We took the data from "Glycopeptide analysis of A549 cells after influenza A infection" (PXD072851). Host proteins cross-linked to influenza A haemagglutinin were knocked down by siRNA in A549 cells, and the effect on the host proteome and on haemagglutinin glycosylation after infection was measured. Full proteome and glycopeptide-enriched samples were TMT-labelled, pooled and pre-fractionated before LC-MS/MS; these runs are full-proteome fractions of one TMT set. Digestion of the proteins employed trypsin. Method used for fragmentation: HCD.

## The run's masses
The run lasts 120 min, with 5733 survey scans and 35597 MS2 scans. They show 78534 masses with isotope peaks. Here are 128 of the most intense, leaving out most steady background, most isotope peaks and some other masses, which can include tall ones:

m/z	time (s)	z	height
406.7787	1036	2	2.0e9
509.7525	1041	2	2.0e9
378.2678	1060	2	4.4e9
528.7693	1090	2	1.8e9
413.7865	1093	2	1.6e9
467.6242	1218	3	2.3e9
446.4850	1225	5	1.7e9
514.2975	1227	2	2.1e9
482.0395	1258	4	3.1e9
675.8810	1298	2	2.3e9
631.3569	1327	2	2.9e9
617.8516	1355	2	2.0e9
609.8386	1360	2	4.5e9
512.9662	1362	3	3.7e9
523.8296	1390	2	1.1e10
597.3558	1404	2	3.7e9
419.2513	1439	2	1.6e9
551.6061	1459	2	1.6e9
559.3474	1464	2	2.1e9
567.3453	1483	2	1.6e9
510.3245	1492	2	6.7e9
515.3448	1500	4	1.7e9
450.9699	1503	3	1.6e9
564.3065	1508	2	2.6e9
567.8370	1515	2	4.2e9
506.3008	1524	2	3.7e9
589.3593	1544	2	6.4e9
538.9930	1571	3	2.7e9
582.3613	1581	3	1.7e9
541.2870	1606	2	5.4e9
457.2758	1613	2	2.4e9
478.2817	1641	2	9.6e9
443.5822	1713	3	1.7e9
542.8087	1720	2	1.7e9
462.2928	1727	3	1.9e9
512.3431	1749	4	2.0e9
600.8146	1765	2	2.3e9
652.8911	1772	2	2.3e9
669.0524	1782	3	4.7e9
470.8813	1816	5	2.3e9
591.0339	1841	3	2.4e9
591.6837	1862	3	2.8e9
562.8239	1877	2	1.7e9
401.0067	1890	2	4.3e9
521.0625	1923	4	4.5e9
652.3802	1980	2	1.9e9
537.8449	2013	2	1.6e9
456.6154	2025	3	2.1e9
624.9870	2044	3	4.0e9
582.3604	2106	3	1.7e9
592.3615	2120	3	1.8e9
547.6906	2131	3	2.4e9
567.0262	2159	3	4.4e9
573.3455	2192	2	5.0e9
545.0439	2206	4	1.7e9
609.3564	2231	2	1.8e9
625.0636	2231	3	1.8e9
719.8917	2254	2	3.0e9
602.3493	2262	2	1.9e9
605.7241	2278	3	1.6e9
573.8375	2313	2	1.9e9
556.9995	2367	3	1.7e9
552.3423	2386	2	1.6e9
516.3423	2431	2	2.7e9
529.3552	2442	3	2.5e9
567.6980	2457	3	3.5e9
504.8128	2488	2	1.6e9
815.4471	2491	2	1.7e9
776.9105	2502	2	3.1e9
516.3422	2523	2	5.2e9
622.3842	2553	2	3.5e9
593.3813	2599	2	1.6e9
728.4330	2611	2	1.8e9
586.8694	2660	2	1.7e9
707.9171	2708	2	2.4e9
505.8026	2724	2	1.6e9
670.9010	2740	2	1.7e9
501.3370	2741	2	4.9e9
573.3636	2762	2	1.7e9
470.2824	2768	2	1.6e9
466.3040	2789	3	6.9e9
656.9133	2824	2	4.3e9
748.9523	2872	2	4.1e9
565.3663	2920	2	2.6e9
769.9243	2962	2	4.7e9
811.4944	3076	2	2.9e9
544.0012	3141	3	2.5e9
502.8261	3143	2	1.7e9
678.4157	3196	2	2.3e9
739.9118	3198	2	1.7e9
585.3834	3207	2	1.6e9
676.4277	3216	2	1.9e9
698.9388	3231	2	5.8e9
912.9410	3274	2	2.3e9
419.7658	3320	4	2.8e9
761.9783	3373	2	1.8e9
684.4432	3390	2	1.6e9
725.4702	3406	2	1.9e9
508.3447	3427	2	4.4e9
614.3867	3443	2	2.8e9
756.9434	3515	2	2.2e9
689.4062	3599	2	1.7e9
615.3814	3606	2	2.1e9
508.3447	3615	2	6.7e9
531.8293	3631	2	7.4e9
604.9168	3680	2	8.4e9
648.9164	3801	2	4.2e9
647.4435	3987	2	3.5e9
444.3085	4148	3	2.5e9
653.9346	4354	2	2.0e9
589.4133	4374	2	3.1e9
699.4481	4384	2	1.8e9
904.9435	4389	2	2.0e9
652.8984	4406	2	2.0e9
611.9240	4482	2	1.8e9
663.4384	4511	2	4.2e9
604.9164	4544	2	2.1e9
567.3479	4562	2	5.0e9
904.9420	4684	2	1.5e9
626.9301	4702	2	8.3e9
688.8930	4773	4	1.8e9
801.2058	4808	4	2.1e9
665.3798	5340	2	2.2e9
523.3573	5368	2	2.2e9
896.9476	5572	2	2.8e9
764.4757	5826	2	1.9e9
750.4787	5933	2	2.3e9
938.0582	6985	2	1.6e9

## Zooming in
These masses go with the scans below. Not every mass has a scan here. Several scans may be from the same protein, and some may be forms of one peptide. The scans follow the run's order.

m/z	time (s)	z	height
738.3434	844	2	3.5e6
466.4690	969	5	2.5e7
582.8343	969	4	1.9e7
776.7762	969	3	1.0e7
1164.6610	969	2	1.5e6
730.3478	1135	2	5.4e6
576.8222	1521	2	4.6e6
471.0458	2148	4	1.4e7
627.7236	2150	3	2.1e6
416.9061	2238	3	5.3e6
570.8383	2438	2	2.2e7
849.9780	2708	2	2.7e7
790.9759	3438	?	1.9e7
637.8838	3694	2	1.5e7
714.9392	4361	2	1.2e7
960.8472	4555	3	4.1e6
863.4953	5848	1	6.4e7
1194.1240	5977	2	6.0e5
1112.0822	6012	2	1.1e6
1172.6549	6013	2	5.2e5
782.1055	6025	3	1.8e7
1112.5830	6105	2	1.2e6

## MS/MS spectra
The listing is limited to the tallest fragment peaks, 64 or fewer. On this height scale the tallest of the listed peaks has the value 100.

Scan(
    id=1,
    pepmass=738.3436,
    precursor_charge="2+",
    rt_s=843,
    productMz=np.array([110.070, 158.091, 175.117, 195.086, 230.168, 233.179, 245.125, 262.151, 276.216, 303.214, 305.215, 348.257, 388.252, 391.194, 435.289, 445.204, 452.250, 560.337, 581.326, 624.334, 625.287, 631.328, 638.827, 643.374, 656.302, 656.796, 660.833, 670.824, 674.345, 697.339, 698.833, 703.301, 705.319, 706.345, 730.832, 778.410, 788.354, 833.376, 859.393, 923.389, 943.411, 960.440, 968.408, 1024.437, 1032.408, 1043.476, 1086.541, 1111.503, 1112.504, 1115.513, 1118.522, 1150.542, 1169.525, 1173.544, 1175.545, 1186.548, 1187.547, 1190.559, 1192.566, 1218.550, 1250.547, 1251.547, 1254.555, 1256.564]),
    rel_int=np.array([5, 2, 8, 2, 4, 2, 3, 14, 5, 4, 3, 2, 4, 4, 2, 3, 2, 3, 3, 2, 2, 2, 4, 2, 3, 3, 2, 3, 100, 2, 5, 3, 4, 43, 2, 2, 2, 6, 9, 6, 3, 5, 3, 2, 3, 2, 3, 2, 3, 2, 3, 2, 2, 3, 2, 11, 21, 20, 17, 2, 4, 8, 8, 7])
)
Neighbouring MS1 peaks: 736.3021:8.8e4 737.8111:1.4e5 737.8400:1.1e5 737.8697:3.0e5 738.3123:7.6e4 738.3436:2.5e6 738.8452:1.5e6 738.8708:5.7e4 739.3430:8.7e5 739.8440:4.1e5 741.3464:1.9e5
Labelled peaks: 706.345 is prec-CH4SO^2+, 262.151 is y2, 859.393 is y8-CH4SO, 175.117 is y1, 923.389 is y8, 960.440 is y9-CH4SO, 705.319 is y6, 391.194 is y3, 560.337 is b3-CH4SO, 245.125 is y2-NH3, 305.215 is cleaved tag, 158.091 is y1-NH3, 452.250 is b1, 788.354 is y7-CH4SO, 1150.542 is b8-CH4SO, 1024.437 is y9, 624.334 is b3, 778.410 is b5-CH4SO
First choice: [+304.2071]-M[+15.9949]TAM[+15.9949]ANEESR, good

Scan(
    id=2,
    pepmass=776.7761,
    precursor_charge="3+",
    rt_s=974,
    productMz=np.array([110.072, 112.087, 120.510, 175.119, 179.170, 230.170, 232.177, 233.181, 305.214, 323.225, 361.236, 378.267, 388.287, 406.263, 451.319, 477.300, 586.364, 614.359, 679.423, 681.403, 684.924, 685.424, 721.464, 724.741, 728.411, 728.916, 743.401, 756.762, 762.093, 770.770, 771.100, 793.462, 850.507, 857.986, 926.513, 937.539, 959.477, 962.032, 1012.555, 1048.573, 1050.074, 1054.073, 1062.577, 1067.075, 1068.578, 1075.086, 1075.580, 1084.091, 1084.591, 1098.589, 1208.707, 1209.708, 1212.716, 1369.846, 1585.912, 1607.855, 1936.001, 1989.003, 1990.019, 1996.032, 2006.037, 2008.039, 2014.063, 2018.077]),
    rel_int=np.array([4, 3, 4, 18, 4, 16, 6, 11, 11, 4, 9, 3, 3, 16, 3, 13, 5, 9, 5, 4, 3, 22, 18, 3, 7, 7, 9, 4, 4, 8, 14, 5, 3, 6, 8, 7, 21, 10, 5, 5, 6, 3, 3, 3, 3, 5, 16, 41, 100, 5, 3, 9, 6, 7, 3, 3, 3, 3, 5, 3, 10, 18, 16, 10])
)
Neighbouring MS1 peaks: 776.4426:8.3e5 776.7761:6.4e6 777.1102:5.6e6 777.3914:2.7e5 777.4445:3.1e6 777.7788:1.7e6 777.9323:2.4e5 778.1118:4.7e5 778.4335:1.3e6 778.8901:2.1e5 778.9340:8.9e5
Labelled peaks: 685.424 is y7^2+, 959.477 is b6, 721.464 is y4, 175.119 is y1, 406.263 is b1, 771.100 is prec-NH3^3+, 477.300 is b2, 305.214 is cleaved tag, 962.032 is y12^2+, 743.401 is b4, 361.236 is y4^2+, 614.359 is b3, 770.770 is prec-H2O^3+, 926.513 is y11^2+, 1369.846 is y7, 937.539 is y6, 857.986 is y10^2+, 586.364 is a3, 793.462 is y9^2+, 110.072 is H immonium, 1607.855 is b9, 112.087 is R-NH3 immonium, 1585.912 is y9, 378.267 is a1, 850.507 is y5
First choice: [+304.2071]-TAHETDK[+304.2071]SEGGK[+304.2071]R, firm

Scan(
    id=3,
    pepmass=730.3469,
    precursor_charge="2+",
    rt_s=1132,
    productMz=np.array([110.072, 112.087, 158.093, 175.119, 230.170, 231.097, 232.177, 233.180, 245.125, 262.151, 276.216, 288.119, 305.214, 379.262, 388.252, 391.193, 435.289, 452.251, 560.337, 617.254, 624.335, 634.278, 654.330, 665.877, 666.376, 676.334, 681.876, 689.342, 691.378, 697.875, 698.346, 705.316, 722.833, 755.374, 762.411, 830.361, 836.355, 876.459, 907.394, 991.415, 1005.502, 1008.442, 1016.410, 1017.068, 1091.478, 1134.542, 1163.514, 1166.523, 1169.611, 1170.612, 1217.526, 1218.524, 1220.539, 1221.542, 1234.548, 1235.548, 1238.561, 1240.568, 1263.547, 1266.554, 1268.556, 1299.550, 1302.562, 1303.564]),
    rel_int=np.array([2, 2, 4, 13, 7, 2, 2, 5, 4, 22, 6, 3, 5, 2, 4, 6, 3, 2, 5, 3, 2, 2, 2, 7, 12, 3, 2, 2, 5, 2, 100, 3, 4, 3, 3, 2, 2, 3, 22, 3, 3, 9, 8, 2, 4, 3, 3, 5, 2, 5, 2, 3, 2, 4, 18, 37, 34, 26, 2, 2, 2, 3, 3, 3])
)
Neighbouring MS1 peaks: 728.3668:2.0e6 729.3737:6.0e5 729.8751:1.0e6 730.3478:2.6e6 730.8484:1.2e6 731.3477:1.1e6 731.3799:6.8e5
Compared with scan 1, the neutral mass is about 15.99 Da lighter. Shared peaks include that scan's b1, b3, y1, y2, y3 and y6. Moved by the same mass: that scan's y8 to 907.394, y9 to 1008.442.
Labelled peaks: 698.346 is prec-CH4SO^2+, 907.394 is y8, 262.151 is y2, 175.119 is y1, 1008.442 is y9, 391.193 is y3, 560.337 is b3-CH4SO, 691.378 is b4-CH4SO, 305.214 is cleaved tag, 158.093 is y1-NH3, 245.125 is y2-NH3, 991.415 is y9-NH3, 762.411 is b5-CH4SO, 1134.542 is b8-CH4SO, 1005.502 is b7-CH4SO, 705.316 is y6, 755.374 is b4, 876.459 is b6-CH4SO, 617.254 is y5-NH3, 624.335 is b3, 452.251 is b1, 112.087 is R-NH3 immonium, 836.355 is y7, 1268.556 is b9-NH3, 634.278 is y5
First choice: [+304.2071]-M[+15.9949]TAMANEESR, firm

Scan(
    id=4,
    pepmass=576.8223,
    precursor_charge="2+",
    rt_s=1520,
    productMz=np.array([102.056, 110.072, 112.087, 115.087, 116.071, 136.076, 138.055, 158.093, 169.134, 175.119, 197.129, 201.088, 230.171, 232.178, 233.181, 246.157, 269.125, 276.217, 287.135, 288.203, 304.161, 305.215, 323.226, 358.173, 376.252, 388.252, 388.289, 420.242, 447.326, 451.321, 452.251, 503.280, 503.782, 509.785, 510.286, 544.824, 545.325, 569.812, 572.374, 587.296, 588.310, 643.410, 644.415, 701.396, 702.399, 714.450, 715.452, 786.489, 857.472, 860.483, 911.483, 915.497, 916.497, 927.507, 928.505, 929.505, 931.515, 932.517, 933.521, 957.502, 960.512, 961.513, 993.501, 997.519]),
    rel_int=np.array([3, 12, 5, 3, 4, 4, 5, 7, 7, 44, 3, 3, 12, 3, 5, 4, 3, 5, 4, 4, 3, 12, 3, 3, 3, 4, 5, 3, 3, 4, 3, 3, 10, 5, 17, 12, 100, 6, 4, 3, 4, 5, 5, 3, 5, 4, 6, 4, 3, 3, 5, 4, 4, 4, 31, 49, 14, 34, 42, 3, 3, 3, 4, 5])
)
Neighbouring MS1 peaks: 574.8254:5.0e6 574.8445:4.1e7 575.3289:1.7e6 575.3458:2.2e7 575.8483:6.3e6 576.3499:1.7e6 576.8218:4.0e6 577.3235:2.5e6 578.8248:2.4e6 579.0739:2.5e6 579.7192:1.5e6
Labelled peaks: 175.119 is y1, 544.824 is prec-CH4SO^2+, 305.215 is cleaved tag, 158.093 is y1-NH3, 643.410 is b4-CH4SO, 112.087 is R-NH3 immonium, 572.374 is b3-CH4SO, 588.310 is y6, 287.135 is y2-NH3, 714.450 is b5-CH4SO, 961.513 is b7-H2O isotope, 701.396 is y7, 304.161 is y2, 960.512 is b7-H2O, 358.173 is y3-NH3, 452.251 is b1, 102.056 is E immonium
First choice: [+304.2071]-M[+15.9949]LAAAAER, good

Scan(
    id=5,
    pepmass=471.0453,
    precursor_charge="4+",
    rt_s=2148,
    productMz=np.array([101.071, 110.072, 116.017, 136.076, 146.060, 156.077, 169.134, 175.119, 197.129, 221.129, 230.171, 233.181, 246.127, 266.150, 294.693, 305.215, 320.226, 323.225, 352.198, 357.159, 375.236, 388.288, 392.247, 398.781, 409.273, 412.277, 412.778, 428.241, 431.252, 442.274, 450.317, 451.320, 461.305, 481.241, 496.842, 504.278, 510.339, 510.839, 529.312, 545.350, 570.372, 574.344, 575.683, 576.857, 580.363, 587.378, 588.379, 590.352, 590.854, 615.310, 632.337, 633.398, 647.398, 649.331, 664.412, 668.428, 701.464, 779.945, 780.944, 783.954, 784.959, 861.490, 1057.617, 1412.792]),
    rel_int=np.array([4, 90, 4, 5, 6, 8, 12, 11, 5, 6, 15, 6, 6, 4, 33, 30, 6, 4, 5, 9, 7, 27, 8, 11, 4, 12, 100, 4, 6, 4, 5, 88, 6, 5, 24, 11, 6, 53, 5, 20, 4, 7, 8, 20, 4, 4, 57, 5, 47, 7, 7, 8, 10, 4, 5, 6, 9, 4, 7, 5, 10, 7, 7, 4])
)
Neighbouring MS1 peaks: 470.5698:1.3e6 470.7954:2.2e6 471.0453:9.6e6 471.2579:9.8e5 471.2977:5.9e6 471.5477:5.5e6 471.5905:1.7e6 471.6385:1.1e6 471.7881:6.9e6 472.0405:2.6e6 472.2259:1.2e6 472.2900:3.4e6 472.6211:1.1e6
Labelled peaks: 412.778 is b2^2+, 110.072 is H immonium, 451.320 is y1, 588.379 is y2, 510.839 is b4^2+, 590.854 is b5^2+, 294.693 is y2^2+, 305.215 is cleaved tag, 169.134 is internal-PV-CO, 647.398 is b6^2+, 701.464 is y3, 357.159 is internal-PVC[+57.0215], 392.247 is b1, 861.490 is y4, 1057.617 is y6, 461.305 is b3^2+, 431.252 is y4^2+, 197.129 is internal-PV, 529.312 is y6^2+, 570.372 is y2-H2O
First choice: [+304.2071]-SK[+304.2071]PVC[+57.0215]IHK[+304.2071], firm

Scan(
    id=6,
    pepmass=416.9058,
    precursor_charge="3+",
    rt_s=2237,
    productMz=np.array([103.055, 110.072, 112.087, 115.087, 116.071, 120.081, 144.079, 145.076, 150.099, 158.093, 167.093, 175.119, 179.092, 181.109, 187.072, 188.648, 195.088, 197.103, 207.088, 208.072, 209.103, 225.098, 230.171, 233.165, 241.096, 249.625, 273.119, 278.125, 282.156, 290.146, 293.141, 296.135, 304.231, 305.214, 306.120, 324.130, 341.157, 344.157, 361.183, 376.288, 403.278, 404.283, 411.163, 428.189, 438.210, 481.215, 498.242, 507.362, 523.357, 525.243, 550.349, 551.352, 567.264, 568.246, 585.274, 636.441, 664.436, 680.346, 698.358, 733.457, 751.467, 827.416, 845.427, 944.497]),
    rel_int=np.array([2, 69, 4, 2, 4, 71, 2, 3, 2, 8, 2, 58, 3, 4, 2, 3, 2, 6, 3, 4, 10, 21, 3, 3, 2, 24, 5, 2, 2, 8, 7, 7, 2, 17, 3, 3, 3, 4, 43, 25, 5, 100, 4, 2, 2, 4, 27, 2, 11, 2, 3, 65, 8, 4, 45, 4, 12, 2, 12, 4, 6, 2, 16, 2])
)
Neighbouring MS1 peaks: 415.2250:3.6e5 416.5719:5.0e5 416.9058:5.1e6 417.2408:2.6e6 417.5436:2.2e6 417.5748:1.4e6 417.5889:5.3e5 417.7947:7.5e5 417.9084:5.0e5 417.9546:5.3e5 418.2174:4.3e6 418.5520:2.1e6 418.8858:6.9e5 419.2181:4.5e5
Labelled peaks: 404.283 is b1, 120.081 is F immonium, 110.072 is H immonium, 551.352 is b2, 175.119 is y1, 585.274 is y5, 361.183 is y3, 498.242 is y4, 376.288 is a1, 249.625 is y4^2+, 225.098 is internal-SH, 305.214 is cleaved tag, 845.427 is y7, 664.436 is b3, 698.358 is y6, 523.357 is a2, 209.103 is internal-HA, 290.146 is y2, 567.264 is y5-H2O, 158.093 is y1-NH3, 293.141 is y5^2+, 296.135 is internal-SHA, 197.103 is internal-SH-CO, 751.467 is b4, 273.119 is y2-NH3, 481.215 is y4-NH3, 112.087 is R-NH3 immonium, 733.457 is b4-H2O, 411.163 is internal-SHAD, 181.109 is internal-HA-CO, 344.157 is y3-NH3, 636.441 is a3, 568.246 is y5-NH3, 324.130 is internal-HAD, 207.088 is internal-SH-H2O, 278.125 is internal-SHA-H2O, 827.416 is y7-H2O, 187.072 is internal-AD, 680.346 is y6-H2O
First choice: [+304.2071]-VFLSHADR, firm

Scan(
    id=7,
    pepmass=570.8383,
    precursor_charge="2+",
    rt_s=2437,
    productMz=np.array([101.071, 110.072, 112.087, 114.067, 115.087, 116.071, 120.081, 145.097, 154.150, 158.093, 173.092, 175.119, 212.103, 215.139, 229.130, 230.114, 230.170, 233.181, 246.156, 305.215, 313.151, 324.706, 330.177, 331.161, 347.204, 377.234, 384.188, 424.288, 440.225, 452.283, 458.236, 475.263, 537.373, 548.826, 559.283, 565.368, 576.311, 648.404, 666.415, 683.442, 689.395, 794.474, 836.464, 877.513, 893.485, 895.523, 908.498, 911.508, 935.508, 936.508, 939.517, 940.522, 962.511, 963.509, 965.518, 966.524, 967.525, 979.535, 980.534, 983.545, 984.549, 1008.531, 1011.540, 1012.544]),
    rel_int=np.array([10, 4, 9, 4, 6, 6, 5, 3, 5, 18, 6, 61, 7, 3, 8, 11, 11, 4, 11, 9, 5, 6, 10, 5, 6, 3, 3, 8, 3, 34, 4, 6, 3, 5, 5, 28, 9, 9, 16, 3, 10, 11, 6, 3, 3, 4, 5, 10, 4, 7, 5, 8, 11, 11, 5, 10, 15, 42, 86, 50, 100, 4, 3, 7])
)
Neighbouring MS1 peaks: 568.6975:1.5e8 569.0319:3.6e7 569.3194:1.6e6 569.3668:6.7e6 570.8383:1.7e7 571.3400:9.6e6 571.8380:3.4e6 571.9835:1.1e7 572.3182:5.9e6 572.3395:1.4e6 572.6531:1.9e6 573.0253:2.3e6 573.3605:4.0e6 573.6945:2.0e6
Labelled peaks: 175.119 is y1, 452.283 is b1, 565.368 is b2, 158.093 is y1-NH3, 666.415 is b3, 246.156 is y2, 794.474 is b4, 330.177 is y3-NH3, 689.395 is y6, 101.071 is Q immonium, 648.404 is b3-H2O, 305.215 is cleaved tag, 576.311 is y5, 112.087 is R-NH3 immonium, 424.288 is a1, 229.130 is y2-NH3, 347.204 is y3, 475.263 is y4, 331.161 is internal-TQT, 313.151 is internal-TQT-H2O, 120.081 is F immonium, 559.283 is y5-NH3, 895.523 is b5, 458.236 is y4-NH3, 537.373 is a2, 877.513 is b5-H2O
First choice: [+304.2071]-FITQTAR, firm

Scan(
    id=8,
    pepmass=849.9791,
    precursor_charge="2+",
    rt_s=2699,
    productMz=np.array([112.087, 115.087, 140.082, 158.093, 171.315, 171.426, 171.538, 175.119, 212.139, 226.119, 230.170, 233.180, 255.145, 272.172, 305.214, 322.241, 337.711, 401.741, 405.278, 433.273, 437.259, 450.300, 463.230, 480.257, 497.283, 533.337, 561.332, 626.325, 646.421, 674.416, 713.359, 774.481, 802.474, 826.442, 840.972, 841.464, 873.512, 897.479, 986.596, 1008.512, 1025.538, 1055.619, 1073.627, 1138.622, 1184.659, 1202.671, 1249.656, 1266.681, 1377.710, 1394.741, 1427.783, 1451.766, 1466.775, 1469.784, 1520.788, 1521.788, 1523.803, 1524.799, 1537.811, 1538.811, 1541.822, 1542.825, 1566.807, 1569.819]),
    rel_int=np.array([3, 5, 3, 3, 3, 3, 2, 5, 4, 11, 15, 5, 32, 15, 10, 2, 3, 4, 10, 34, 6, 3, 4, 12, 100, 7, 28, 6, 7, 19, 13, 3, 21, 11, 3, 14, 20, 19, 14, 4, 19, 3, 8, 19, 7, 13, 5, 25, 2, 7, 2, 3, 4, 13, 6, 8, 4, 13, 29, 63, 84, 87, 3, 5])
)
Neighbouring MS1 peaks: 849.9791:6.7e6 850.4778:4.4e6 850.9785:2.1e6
Labelled peaks: 497.283 is y4, 433.273 is b1, 255.145 is y2-NH3, 561.332 is b2, 1266.681 is y11, 802.474 is b4, 873.512 is b5, 1025.538 is y9, 674.416 is b3, 897.479 is y8, 1138.622 is y10, 272.172 is y2, 841.464 is prec-NH3^2+, 986.596 is b6, 713.359 is y6, 1202.671 is b8, 480.257 is y4-NH3, 826.442 is y7, 226.119 is internal-PQ, 405.278 is a1, 305.214 is cleaved tag, 1073.627 is b7, 1184.659 is b8-H2O, 533.337 is a2, 646.421 is a3, 626.325 is y5, 1249.656 is y11-NH3, 175.119 is y1, 1008.512 is y9-NH3, 840.972 is prec-H2O^2+, 1055.619 is b7-H2O, 112.087 is R-NH3 immonium, 774.481 is a4, 158.093 is y1-NH3, 1427.783 is b10
First choice: [+304.2071]-QQLQALSEPQPR, firm

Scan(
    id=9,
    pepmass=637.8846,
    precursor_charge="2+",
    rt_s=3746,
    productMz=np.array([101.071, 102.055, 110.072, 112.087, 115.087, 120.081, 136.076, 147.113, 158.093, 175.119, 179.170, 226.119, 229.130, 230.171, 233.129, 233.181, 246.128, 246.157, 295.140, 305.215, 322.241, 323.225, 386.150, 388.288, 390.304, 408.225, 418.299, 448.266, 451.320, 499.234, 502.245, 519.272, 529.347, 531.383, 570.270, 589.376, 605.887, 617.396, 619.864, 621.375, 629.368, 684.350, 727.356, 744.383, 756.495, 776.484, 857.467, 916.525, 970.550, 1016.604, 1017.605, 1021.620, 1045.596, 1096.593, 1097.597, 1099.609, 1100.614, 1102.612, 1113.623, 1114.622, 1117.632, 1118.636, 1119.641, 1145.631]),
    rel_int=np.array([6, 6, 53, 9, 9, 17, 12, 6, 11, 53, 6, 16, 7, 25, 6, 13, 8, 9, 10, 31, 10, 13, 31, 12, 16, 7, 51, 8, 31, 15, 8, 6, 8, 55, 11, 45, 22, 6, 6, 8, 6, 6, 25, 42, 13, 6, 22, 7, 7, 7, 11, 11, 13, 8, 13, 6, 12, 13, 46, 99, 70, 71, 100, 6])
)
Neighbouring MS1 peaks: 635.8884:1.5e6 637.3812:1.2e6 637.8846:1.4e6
Labelled peaks: 531.383 is b2, 175.119 is y1, 418.299 is b1, 744.383 is y6, 386.150 is internal-PQC[+57.0215], 305.215 is cleaved tag, 727.356 is y6-NH3, 857.467 is y7, 390.304 is a1, 499.234 is internal-IPQC[+57.0215], 756.495 is b4, 158.093 is y1-NH3, 570.270 is internal-PQC[+57.0215]IA, 112.087 is R-NH3 immonium, 246.157 is y2, 502.245 is y4-NH3, 229.130 is y2-NH3, 916.525 is b5, 629.368 is prec-NH3^2+, 101.071 is Q immonium, 519.272 is y4
First choice: [+304.2071]-IIPQC[+57.0215]IAR, firm

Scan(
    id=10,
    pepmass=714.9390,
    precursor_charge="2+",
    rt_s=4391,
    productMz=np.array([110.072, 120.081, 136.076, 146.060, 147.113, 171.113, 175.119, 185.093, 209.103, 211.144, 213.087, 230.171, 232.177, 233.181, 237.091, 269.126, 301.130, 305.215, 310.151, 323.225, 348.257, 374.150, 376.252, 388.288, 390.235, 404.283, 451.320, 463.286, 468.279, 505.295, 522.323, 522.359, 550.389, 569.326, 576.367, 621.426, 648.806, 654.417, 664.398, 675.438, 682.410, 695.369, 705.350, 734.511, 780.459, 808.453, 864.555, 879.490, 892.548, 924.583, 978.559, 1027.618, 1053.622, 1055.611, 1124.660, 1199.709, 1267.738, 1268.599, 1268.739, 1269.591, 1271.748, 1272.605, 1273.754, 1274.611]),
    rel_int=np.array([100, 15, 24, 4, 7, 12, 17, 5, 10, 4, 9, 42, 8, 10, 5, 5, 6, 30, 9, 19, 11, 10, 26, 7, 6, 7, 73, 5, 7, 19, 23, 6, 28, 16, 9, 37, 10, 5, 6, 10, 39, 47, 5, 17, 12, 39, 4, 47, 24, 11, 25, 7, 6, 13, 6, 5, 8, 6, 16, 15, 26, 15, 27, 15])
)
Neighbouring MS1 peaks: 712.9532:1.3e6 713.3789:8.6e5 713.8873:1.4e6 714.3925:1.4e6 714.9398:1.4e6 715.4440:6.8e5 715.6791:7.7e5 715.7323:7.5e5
Labelled peaks: 451.320 is y1, 695.369 is b3, 879.490 is b5, 808.453 is b4, 621.426 is y3, 305.215 is cleaved tag, 550.389 is y2, 376.252 is b1, 978.559 is b6, 505.295 is b2, 734.511 is y4, 780.459 is a4, 348.257 is a1, 924.583 is y5, 1053.622 is y6
First choice: [+304.2071]-AEW[+3.9949]LAVK[+304.2071], good

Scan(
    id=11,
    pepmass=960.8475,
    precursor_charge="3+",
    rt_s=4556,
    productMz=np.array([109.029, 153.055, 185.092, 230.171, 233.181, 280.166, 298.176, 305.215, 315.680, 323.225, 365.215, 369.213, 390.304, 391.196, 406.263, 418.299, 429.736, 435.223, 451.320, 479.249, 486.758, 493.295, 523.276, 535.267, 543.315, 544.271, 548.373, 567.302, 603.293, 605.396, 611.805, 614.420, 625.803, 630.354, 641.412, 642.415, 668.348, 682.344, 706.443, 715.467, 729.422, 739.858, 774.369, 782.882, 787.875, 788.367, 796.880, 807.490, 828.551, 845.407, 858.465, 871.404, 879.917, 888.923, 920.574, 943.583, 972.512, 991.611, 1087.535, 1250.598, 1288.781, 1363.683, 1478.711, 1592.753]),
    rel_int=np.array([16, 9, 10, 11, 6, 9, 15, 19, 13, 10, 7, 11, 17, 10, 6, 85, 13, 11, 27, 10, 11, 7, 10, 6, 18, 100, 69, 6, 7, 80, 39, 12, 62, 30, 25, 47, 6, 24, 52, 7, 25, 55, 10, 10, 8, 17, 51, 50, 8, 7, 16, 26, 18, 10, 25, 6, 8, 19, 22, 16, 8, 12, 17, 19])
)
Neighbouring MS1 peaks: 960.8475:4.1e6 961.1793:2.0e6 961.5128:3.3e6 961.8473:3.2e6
Labelled peaks: 544.271 is b7^2+, 605.396 is y3, 548.373 is y2, 625.803 is b8^2+, 739.858 is b10^2+, 706.443 is y4, 796.880 is b11^2+, 807.490 is y5, 630.354 is b3, 451.320 is y1, 920.574 is y6, 729.422 is b4, 682.344 is b9^2+, 1087.535 is b7, 991.611 is y7, 305.215 is cleaved tag, 1592.753 is b11, 879.917 is b13-H2O^2+, 788.367 is b11-NH3^2+, 1478.711 is b10, 858.465 is b5, 1250.598 is b8, 298.176 is internal-PSL, 429.736 is b5^2+, 315.680 is b3^2+, 1363.683 is b9, 486.758 is b6^2+, 369.213 is internal-PSLA, 185.092 is internal-PS, 888.923 is b13^2+, 280.166 is internal-PSL-H2O, 972.512 is b6, 787.875 is b11-H2O^2+, 1288.781 is y10, 493.295 is b2, 365.215 is b4^2+, 845.407 is b12^2+, 535.267 is b7-H2O^2+, 406.263 is b1
First choice: [+304.2071]-TSHVENDYIDNPSLALTTGPK[+304.2071], firm

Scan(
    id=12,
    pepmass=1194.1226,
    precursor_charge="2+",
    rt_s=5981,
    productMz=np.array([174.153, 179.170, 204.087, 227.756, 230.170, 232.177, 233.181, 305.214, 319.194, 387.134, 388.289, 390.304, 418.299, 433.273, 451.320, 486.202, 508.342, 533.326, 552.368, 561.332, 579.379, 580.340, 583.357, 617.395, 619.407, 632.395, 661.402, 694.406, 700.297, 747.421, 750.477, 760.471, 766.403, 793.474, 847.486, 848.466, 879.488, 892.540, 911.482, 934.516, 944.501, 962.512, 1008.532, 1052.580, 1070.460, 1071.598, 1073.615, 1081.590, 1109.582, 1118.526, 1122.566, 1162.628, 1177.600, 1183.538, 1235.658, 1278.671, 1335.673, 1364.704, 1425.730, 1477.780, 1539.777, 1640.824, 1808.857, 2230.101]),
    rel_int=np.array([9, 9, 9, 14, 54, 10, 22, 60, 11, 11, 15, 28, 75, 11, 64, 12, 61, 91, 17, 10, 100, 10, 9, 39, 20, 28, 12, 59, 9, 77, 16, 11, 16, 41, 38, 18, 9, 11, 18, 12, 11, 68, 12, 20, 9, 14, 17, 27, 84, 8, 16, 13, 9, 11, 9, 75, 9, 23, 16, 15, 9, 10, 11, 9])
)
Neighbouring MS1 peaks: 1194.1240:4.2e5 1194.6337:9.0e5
Labelled peaks: 579.379 is y3, 533.326 is b2, 1109.582 is b7, 747.421 is b4, 418.299 is b1, 1278.671 is y9, 962.512 is b6, 451.320 is y1, 508.342 is y2, 305.214 is cleaved tag, 694.406 is y4, 793.474 is y5, 390.304 is a1, 632.395 is b3, 1081.590 is a7, 1052.580 is y7, 848.466 is b5, 1425.730 is y10, 934.516 is a6, 486.202 is internal-PEC[+57.0215]V, 892.540 is y6, 944.501 is b6-H2O, 1808.857 is b13, 387.134 is internal-PEC[+57.0215], 1640.824 is y12, 700.297 is internal-PEC[+57.0215]VVD, 1335.673 is b9, 1539.777 is y11
First choice: [+304.2071]-IDVDTNFPEC[+57.0215]VVDAGK[+304.2071], firm

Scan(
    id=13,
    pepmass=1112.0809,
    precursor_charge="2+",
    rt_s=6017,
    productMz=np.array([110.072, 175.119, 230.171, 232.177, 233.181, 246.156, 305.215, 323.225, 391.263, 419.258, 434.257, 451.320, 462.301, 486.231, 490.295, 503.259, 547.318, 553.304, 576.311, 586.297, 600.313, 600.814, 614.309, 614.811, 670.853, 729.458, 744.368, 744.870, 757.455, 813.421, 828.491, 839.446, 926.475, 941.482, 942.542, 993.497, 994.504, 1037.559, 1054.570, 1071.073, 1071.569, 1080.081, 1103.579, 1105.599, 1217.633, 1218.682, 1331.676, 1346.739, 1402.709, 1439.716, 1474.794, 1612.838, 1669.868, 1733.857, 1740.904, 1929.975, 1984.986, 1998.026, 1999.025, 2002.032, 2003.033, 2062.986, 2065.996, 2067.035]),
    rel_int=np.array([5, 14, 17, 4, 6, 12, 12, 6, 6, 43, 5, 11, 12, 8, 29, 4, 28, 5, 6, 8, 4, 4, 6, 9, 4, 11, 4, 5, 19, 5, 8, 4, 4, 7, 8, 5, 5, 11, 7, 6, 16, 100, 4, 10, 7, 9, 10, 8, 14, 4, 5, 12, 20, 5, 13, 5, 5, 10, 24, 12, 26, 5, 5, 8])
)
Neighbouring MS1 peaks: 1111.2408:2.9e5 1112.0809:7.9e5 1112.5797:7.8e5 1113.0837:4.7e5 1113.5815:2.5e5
Labelled peaks: 1080.081 is prec-CH4SO^2+, 419.258 is b1, 490.295 is b2, 547.318 is b3, 1669.868 is y15-CH4SO, 757.455 is b5, 175.119 is y1, 1402.709 is y12-CH4SO, 1740.904 is y16-CH4SO, 462.301 is a2, 246.156 is y2, 1612.838 is y14-CH4SO, 305.215 is cleaved tag, 729.458 is a5, 1105.599 is b8, 1331.676 is y11-CH4SO, 1218.682 is b9, 486.231 is y4-NH3, 942.542 is b7, 828.491 is b6, 1346.739 is b10, 586.297 is y5-CH4SO, 941.482 is y8-CH4SO, 1054.570 is y9-CH4SO, 1217.633 is y10-CH4SO, 391.263 is a1, 1733.857 is y15, 813.421 is y7-CH4SO, 1474.794 is b11, 503.259 is y4
First choice: [+304.2071]-NAGPIANYLQQVM[+15.9949]QEAR, firm

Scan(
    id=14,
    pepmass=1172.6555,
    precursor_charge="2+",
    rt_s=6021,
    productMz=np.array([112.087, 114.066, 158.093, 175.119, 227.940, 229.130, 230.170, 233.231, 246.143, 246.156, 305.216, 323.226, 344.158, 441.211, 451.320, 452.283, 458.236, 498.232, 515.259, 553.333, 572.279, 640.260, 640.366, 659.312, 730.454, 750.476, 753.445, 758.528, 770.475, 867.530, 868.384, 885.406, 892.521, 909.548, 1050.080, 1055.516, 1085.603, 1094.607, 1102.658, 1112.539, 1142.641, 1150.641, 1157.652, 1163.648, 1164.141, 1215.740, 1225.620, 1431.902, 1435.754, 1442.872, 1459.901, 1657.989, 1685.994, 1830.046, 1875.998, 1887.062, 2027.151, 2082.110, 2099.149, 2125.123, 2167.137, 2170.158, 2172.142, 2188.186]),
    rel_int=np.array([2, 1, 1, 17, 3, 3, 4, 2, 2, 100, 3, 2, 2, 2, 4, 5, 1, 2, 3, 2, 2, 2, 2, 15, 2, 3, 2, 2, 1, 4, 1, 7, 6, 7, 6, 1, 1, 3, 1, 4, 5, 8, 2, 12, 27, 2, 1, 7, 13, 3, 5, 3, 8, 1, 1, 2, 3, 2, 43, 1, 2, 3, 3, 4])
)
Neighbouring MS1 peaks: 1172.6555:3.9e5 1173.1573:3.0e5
Labelled peaks: 246.156 is y2, 2099.149 is b18, 1164.141 is prec-NH3^2+, 175.119 is y1, 659.312 is y7, 1435.754 is y15, 1163.648 is prec-H2O^2+, 1685.994 is b13, 1431.902 is a11, 885.406 is y9, 909.548 is b5, 892.521 is b5-NH3, 1050.080 is b18^2+, 452.283 is b1, 1459.901 is b11, 1112.539 is y12, 1657.989 is a13, 1442.872 is b11-NH3, 305.216 is cleaved tag, 229.130 is y2-NH3, 515.259 is y5, 572.279 is y6, 640.366 is b3, 1215.740 is b8-NH3, 553.333 is b2, 2082.110 is b18-NH3, 730.454 is b11^2+, 753.445 is b4, 1887.062 is b16, 112.087 is R-NH3 immonium, 441.211 is y4-NH3, 498.232 is y5-NH3, 344.158 is y3-NH3, 770.475 is b12-NH3^2+, 1085.603 is b19^2+, 1875.998 is y19-NH3, 868.384 is y9-NH3, 158.093 is y1-NH3, 1102.658 is b7-NH3, 458.236 is y4, 1055.516 is y11, 1830.046 is b15, 1225.620 is y13
First choice: [+304.2071]-FTSLRPLLGGIPESGGPDAR, firm

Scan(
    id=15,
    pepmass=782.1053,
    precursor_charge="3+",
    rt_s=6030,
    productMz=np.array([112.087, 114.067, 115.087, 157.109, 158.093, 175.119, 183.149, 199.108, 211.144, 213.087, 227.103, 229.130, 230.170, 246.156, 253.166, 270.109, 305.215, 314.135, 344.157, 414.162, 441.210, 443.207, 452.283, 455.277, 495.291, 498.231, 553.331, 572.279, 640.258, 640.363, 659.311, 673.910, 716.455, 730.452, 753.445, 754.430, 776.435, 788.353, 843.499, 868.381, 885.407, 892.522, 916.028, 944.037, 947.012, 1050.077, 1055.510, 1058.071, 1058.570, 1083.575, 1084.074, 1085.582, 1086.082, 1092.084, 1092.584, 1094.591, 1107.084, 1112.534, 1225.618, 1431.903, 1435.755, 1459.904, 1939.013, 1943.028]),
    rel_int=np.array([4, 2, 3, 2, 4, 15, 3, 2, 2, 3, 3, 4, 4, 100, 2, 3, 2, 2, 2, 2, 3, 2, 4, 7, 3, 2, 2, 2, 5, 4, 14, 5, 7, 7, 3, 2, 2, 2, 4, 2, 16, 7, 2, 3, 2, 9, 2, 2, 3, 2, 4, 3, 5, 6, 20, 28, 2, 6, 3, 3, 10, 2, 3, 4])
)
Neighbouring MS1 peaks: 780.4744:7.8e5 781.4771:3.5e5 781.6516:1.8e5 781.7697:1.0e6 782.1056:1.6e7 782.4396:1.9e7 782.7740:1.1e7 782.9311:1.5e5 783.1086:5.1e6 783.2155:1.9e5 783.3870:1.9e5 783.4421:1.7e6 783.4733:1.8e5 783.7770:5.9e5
Same neutral mass as scan 14, in a different charge state and at about the same time. The peaks in common include that scan's y2, y6, y7, y9, y11, y12, y13 and y15.
Labelled peaks: 246.156 is y2, 885.407 is y9, 175.119 is y1, 659.311 is y7, 1435.755 is y15, 1050.077 is b18^2+, 730.452 is b11^2+, 892.522 is b5-NH3, 455.277 is b5^2+, 1112.534 is y12, 673.910 is b10^2+, 229.130 is y2-NH3, 640.363 is b3, 843.499 is b13^2+, 452.283 is b1, 158.093 is y1-NH3, 112.087 is R-NH3 immonium, 1431.903 is a11, 213.087 is internal-PD, 495.291 is b6-NH3^2+, 227.103 is internal-PE, 944.037 is b16^2+, 441.210 is y4-NH3, 753.445 is b4, 183.149 is internal-PL-CO, 270.109 is internal-GPD, 1225.618 is y13, 572.279 is y6, 868.381 is y9-NH3, 211.144 is internal-PL, 443.207 is y9^2+, 553.331 is b2, 199.108 is internal-PE-CO, 498.231 is y5-NH3, 1459.904 is b11, 305.215 is cleaved tag, 1055.510 is y11, 314.135 is internal-PES, 947.012 is y19^2+, 344.157 is y3-NH3, 157.109 is y1-H2O, 776.435 is prec-NH3^3+, 788.353 is y8
First choice: [+304.2071]-FTSLRPLLGGIPESGGPDAR, firm

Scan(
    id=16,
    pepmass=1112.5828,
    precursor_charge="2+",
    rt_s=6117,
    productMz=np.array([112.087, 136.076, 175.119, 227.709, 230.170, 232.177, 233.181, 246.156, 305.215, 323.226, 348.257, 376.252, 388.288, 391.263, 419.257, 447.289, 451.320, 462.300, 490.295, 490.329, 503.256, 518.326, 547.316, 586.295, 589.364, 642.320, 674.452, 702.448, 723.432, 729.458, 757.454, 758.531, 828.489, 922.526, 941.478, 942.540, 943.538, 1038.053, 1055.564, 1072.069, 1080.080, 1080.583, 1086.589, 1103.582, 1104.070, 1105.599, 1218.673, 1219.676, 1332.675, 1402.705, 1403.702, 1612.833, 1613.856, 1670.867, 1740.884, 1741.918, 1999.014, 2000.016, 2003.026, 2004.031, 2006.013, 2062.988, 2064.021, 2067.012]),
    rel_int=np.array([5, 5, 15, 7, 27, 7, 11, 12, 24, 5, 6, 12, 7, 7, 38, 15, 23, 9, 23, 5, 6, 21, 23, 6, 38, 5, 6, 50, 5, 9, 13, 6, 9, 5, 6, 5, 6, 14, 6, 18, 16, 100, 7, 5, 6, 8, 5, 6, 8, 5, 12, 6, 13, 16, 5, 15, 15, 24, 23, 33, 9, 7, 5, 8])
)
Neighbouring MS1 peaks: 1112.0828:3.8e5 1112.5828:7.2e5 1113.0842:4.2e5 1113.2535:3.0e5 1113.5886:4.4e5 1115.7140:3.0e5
Labelled peaks: 1080.583 is prec-CH4SO^2+ isotope, 419.257 is b1, 305.215 is cleaved tag, 547.316 is b3, 490.295 is b2, 1080.080 is prec-CH4SO^2+, 175.119 is y1, 757.454 is b5, 246.156 is y2, 1403.702 is y12-CH4SO isotope, 828.489 is b6, 729.458 is a5, 462.300 is a2, 1105.599 is b8, 391.263 is a1, 503.256 is y4, 1219.676 is b9 isotope, 586.295 is y5-CH4SO, 941.478 is y8-CH4SO, 943.538 is b7 isotope, 1402.705 is y12-CH4SO, 942.540 is b7, 1218.673 is b9, 136.076 is Y immonium, 112.087 is R-NH3 immonium
First choice: [+304.2071]-NAGPIANYLQQVM[+15.9949]QEAR picked at isotope +1, firm

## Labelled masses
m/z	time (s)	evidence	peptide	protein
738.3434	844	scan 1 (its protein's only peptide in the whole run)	[+304.2071]-M[+15.9949]TAM[+15.9949]ANEESR	CCDC93 (rests on one peptide)
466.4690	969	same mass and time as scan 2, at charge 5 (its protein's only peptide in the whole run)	[+304.2071]-TAHETDK[+304.2071]SEGGK[+304.2071]R	CBX1 (rests on one peptide)
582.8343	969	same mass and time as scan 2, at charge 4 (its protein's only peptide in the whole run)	[+304.2071]-TAHETDK[+304.2071]SEGGK[+304.2071]R	CBX1 (rests on one peptide)
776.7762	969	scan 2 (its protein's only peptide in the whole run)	[+304.2071]-TAHETDK[+304.2071]SEGGK[+304.2071]R	CBX1 (rests on one peptide)
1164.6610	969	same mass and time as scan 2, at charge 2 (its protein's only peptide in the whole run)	[+304.2071]-TAHETDK[+304.2071]SEGGK[+304.2071]R	CBX1 (rests on one peptide)
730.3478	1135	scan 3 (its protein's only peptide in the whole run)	[+304.2071]-M[+15.9949]TAMANEESR	CCDC93 (rests on one peptide)
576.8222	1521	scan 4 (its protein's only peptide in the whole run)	[+304.2071]-M[+15.9949]LAAAAER	AMFR (rests on one peptide)
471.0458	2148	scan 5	[+304.2071]-SK[+304.2071]PVC[+57.0215]IHK[+304.2071]	SLFN5
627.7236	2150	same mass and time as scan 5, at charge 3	[+304.2071]-SK[+304.2071]PVC[+57.0215]IHK[+304.2071]	SLFN5
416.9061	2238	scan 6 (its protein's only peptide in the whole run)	[+304.2071]-VFLSHADR	CDK8 (rests on one peptide)
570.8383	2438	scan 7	[+304.2071]-FITQTAR	SLFN5
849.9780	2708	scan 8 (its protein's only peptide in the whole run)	[+304.2071]-QQLQALSEPQPR	GOLM1 (rests on one peptide)
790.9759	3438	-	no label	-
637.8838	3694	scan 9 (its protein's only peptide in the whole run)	[+304.2071]-IIPQC[+57.0215]IAR	RPF1 (rests on one peptide)
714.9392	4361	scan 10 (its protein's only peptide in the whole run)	[+304.2071]-AEW[+3.9949]LAVK[+304.2071]	CANT1 (rests on one peptide)
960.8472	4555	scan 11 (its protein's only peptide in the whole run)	[+304.2071]-TSHVENDYIDNPSLALTTGPK[+304.2071]	SPRY4 (rests on one peptide)
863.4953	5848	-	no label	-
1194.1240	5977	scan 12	[+304.2071]-IDVDTNFPEC[+57.0215]VVDAGK[+304.2071]	SLFN5
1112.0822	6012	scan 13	[+304.2071]-NAGPIANYLQQVM[+15.9949]QEAR	SLFN5
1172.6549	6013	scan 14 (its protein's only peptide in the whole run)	[+304.2071]-FTSLRPLLGGIPESGGPDAR	NRM (rests on one peptide)
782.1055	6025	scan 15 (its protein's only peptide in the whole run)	[+304.2071]-FTSLRPLLGGIPESGGPDAR	NRM (rests on one peptide)
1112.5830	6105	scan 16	[+304.2071]-NAGPIANYLQQVM[+15.9949]QEAR picked at isotope +1	SLFN5

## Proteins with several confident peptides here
- Scans 5, 7, 12, 13 and 16: 4 peptides of Schlafen family member 5 (SLFN5, Q08AF3). These scans cover residues 5-20, 358-365, 667-673 and 714-730 of its 891 residues.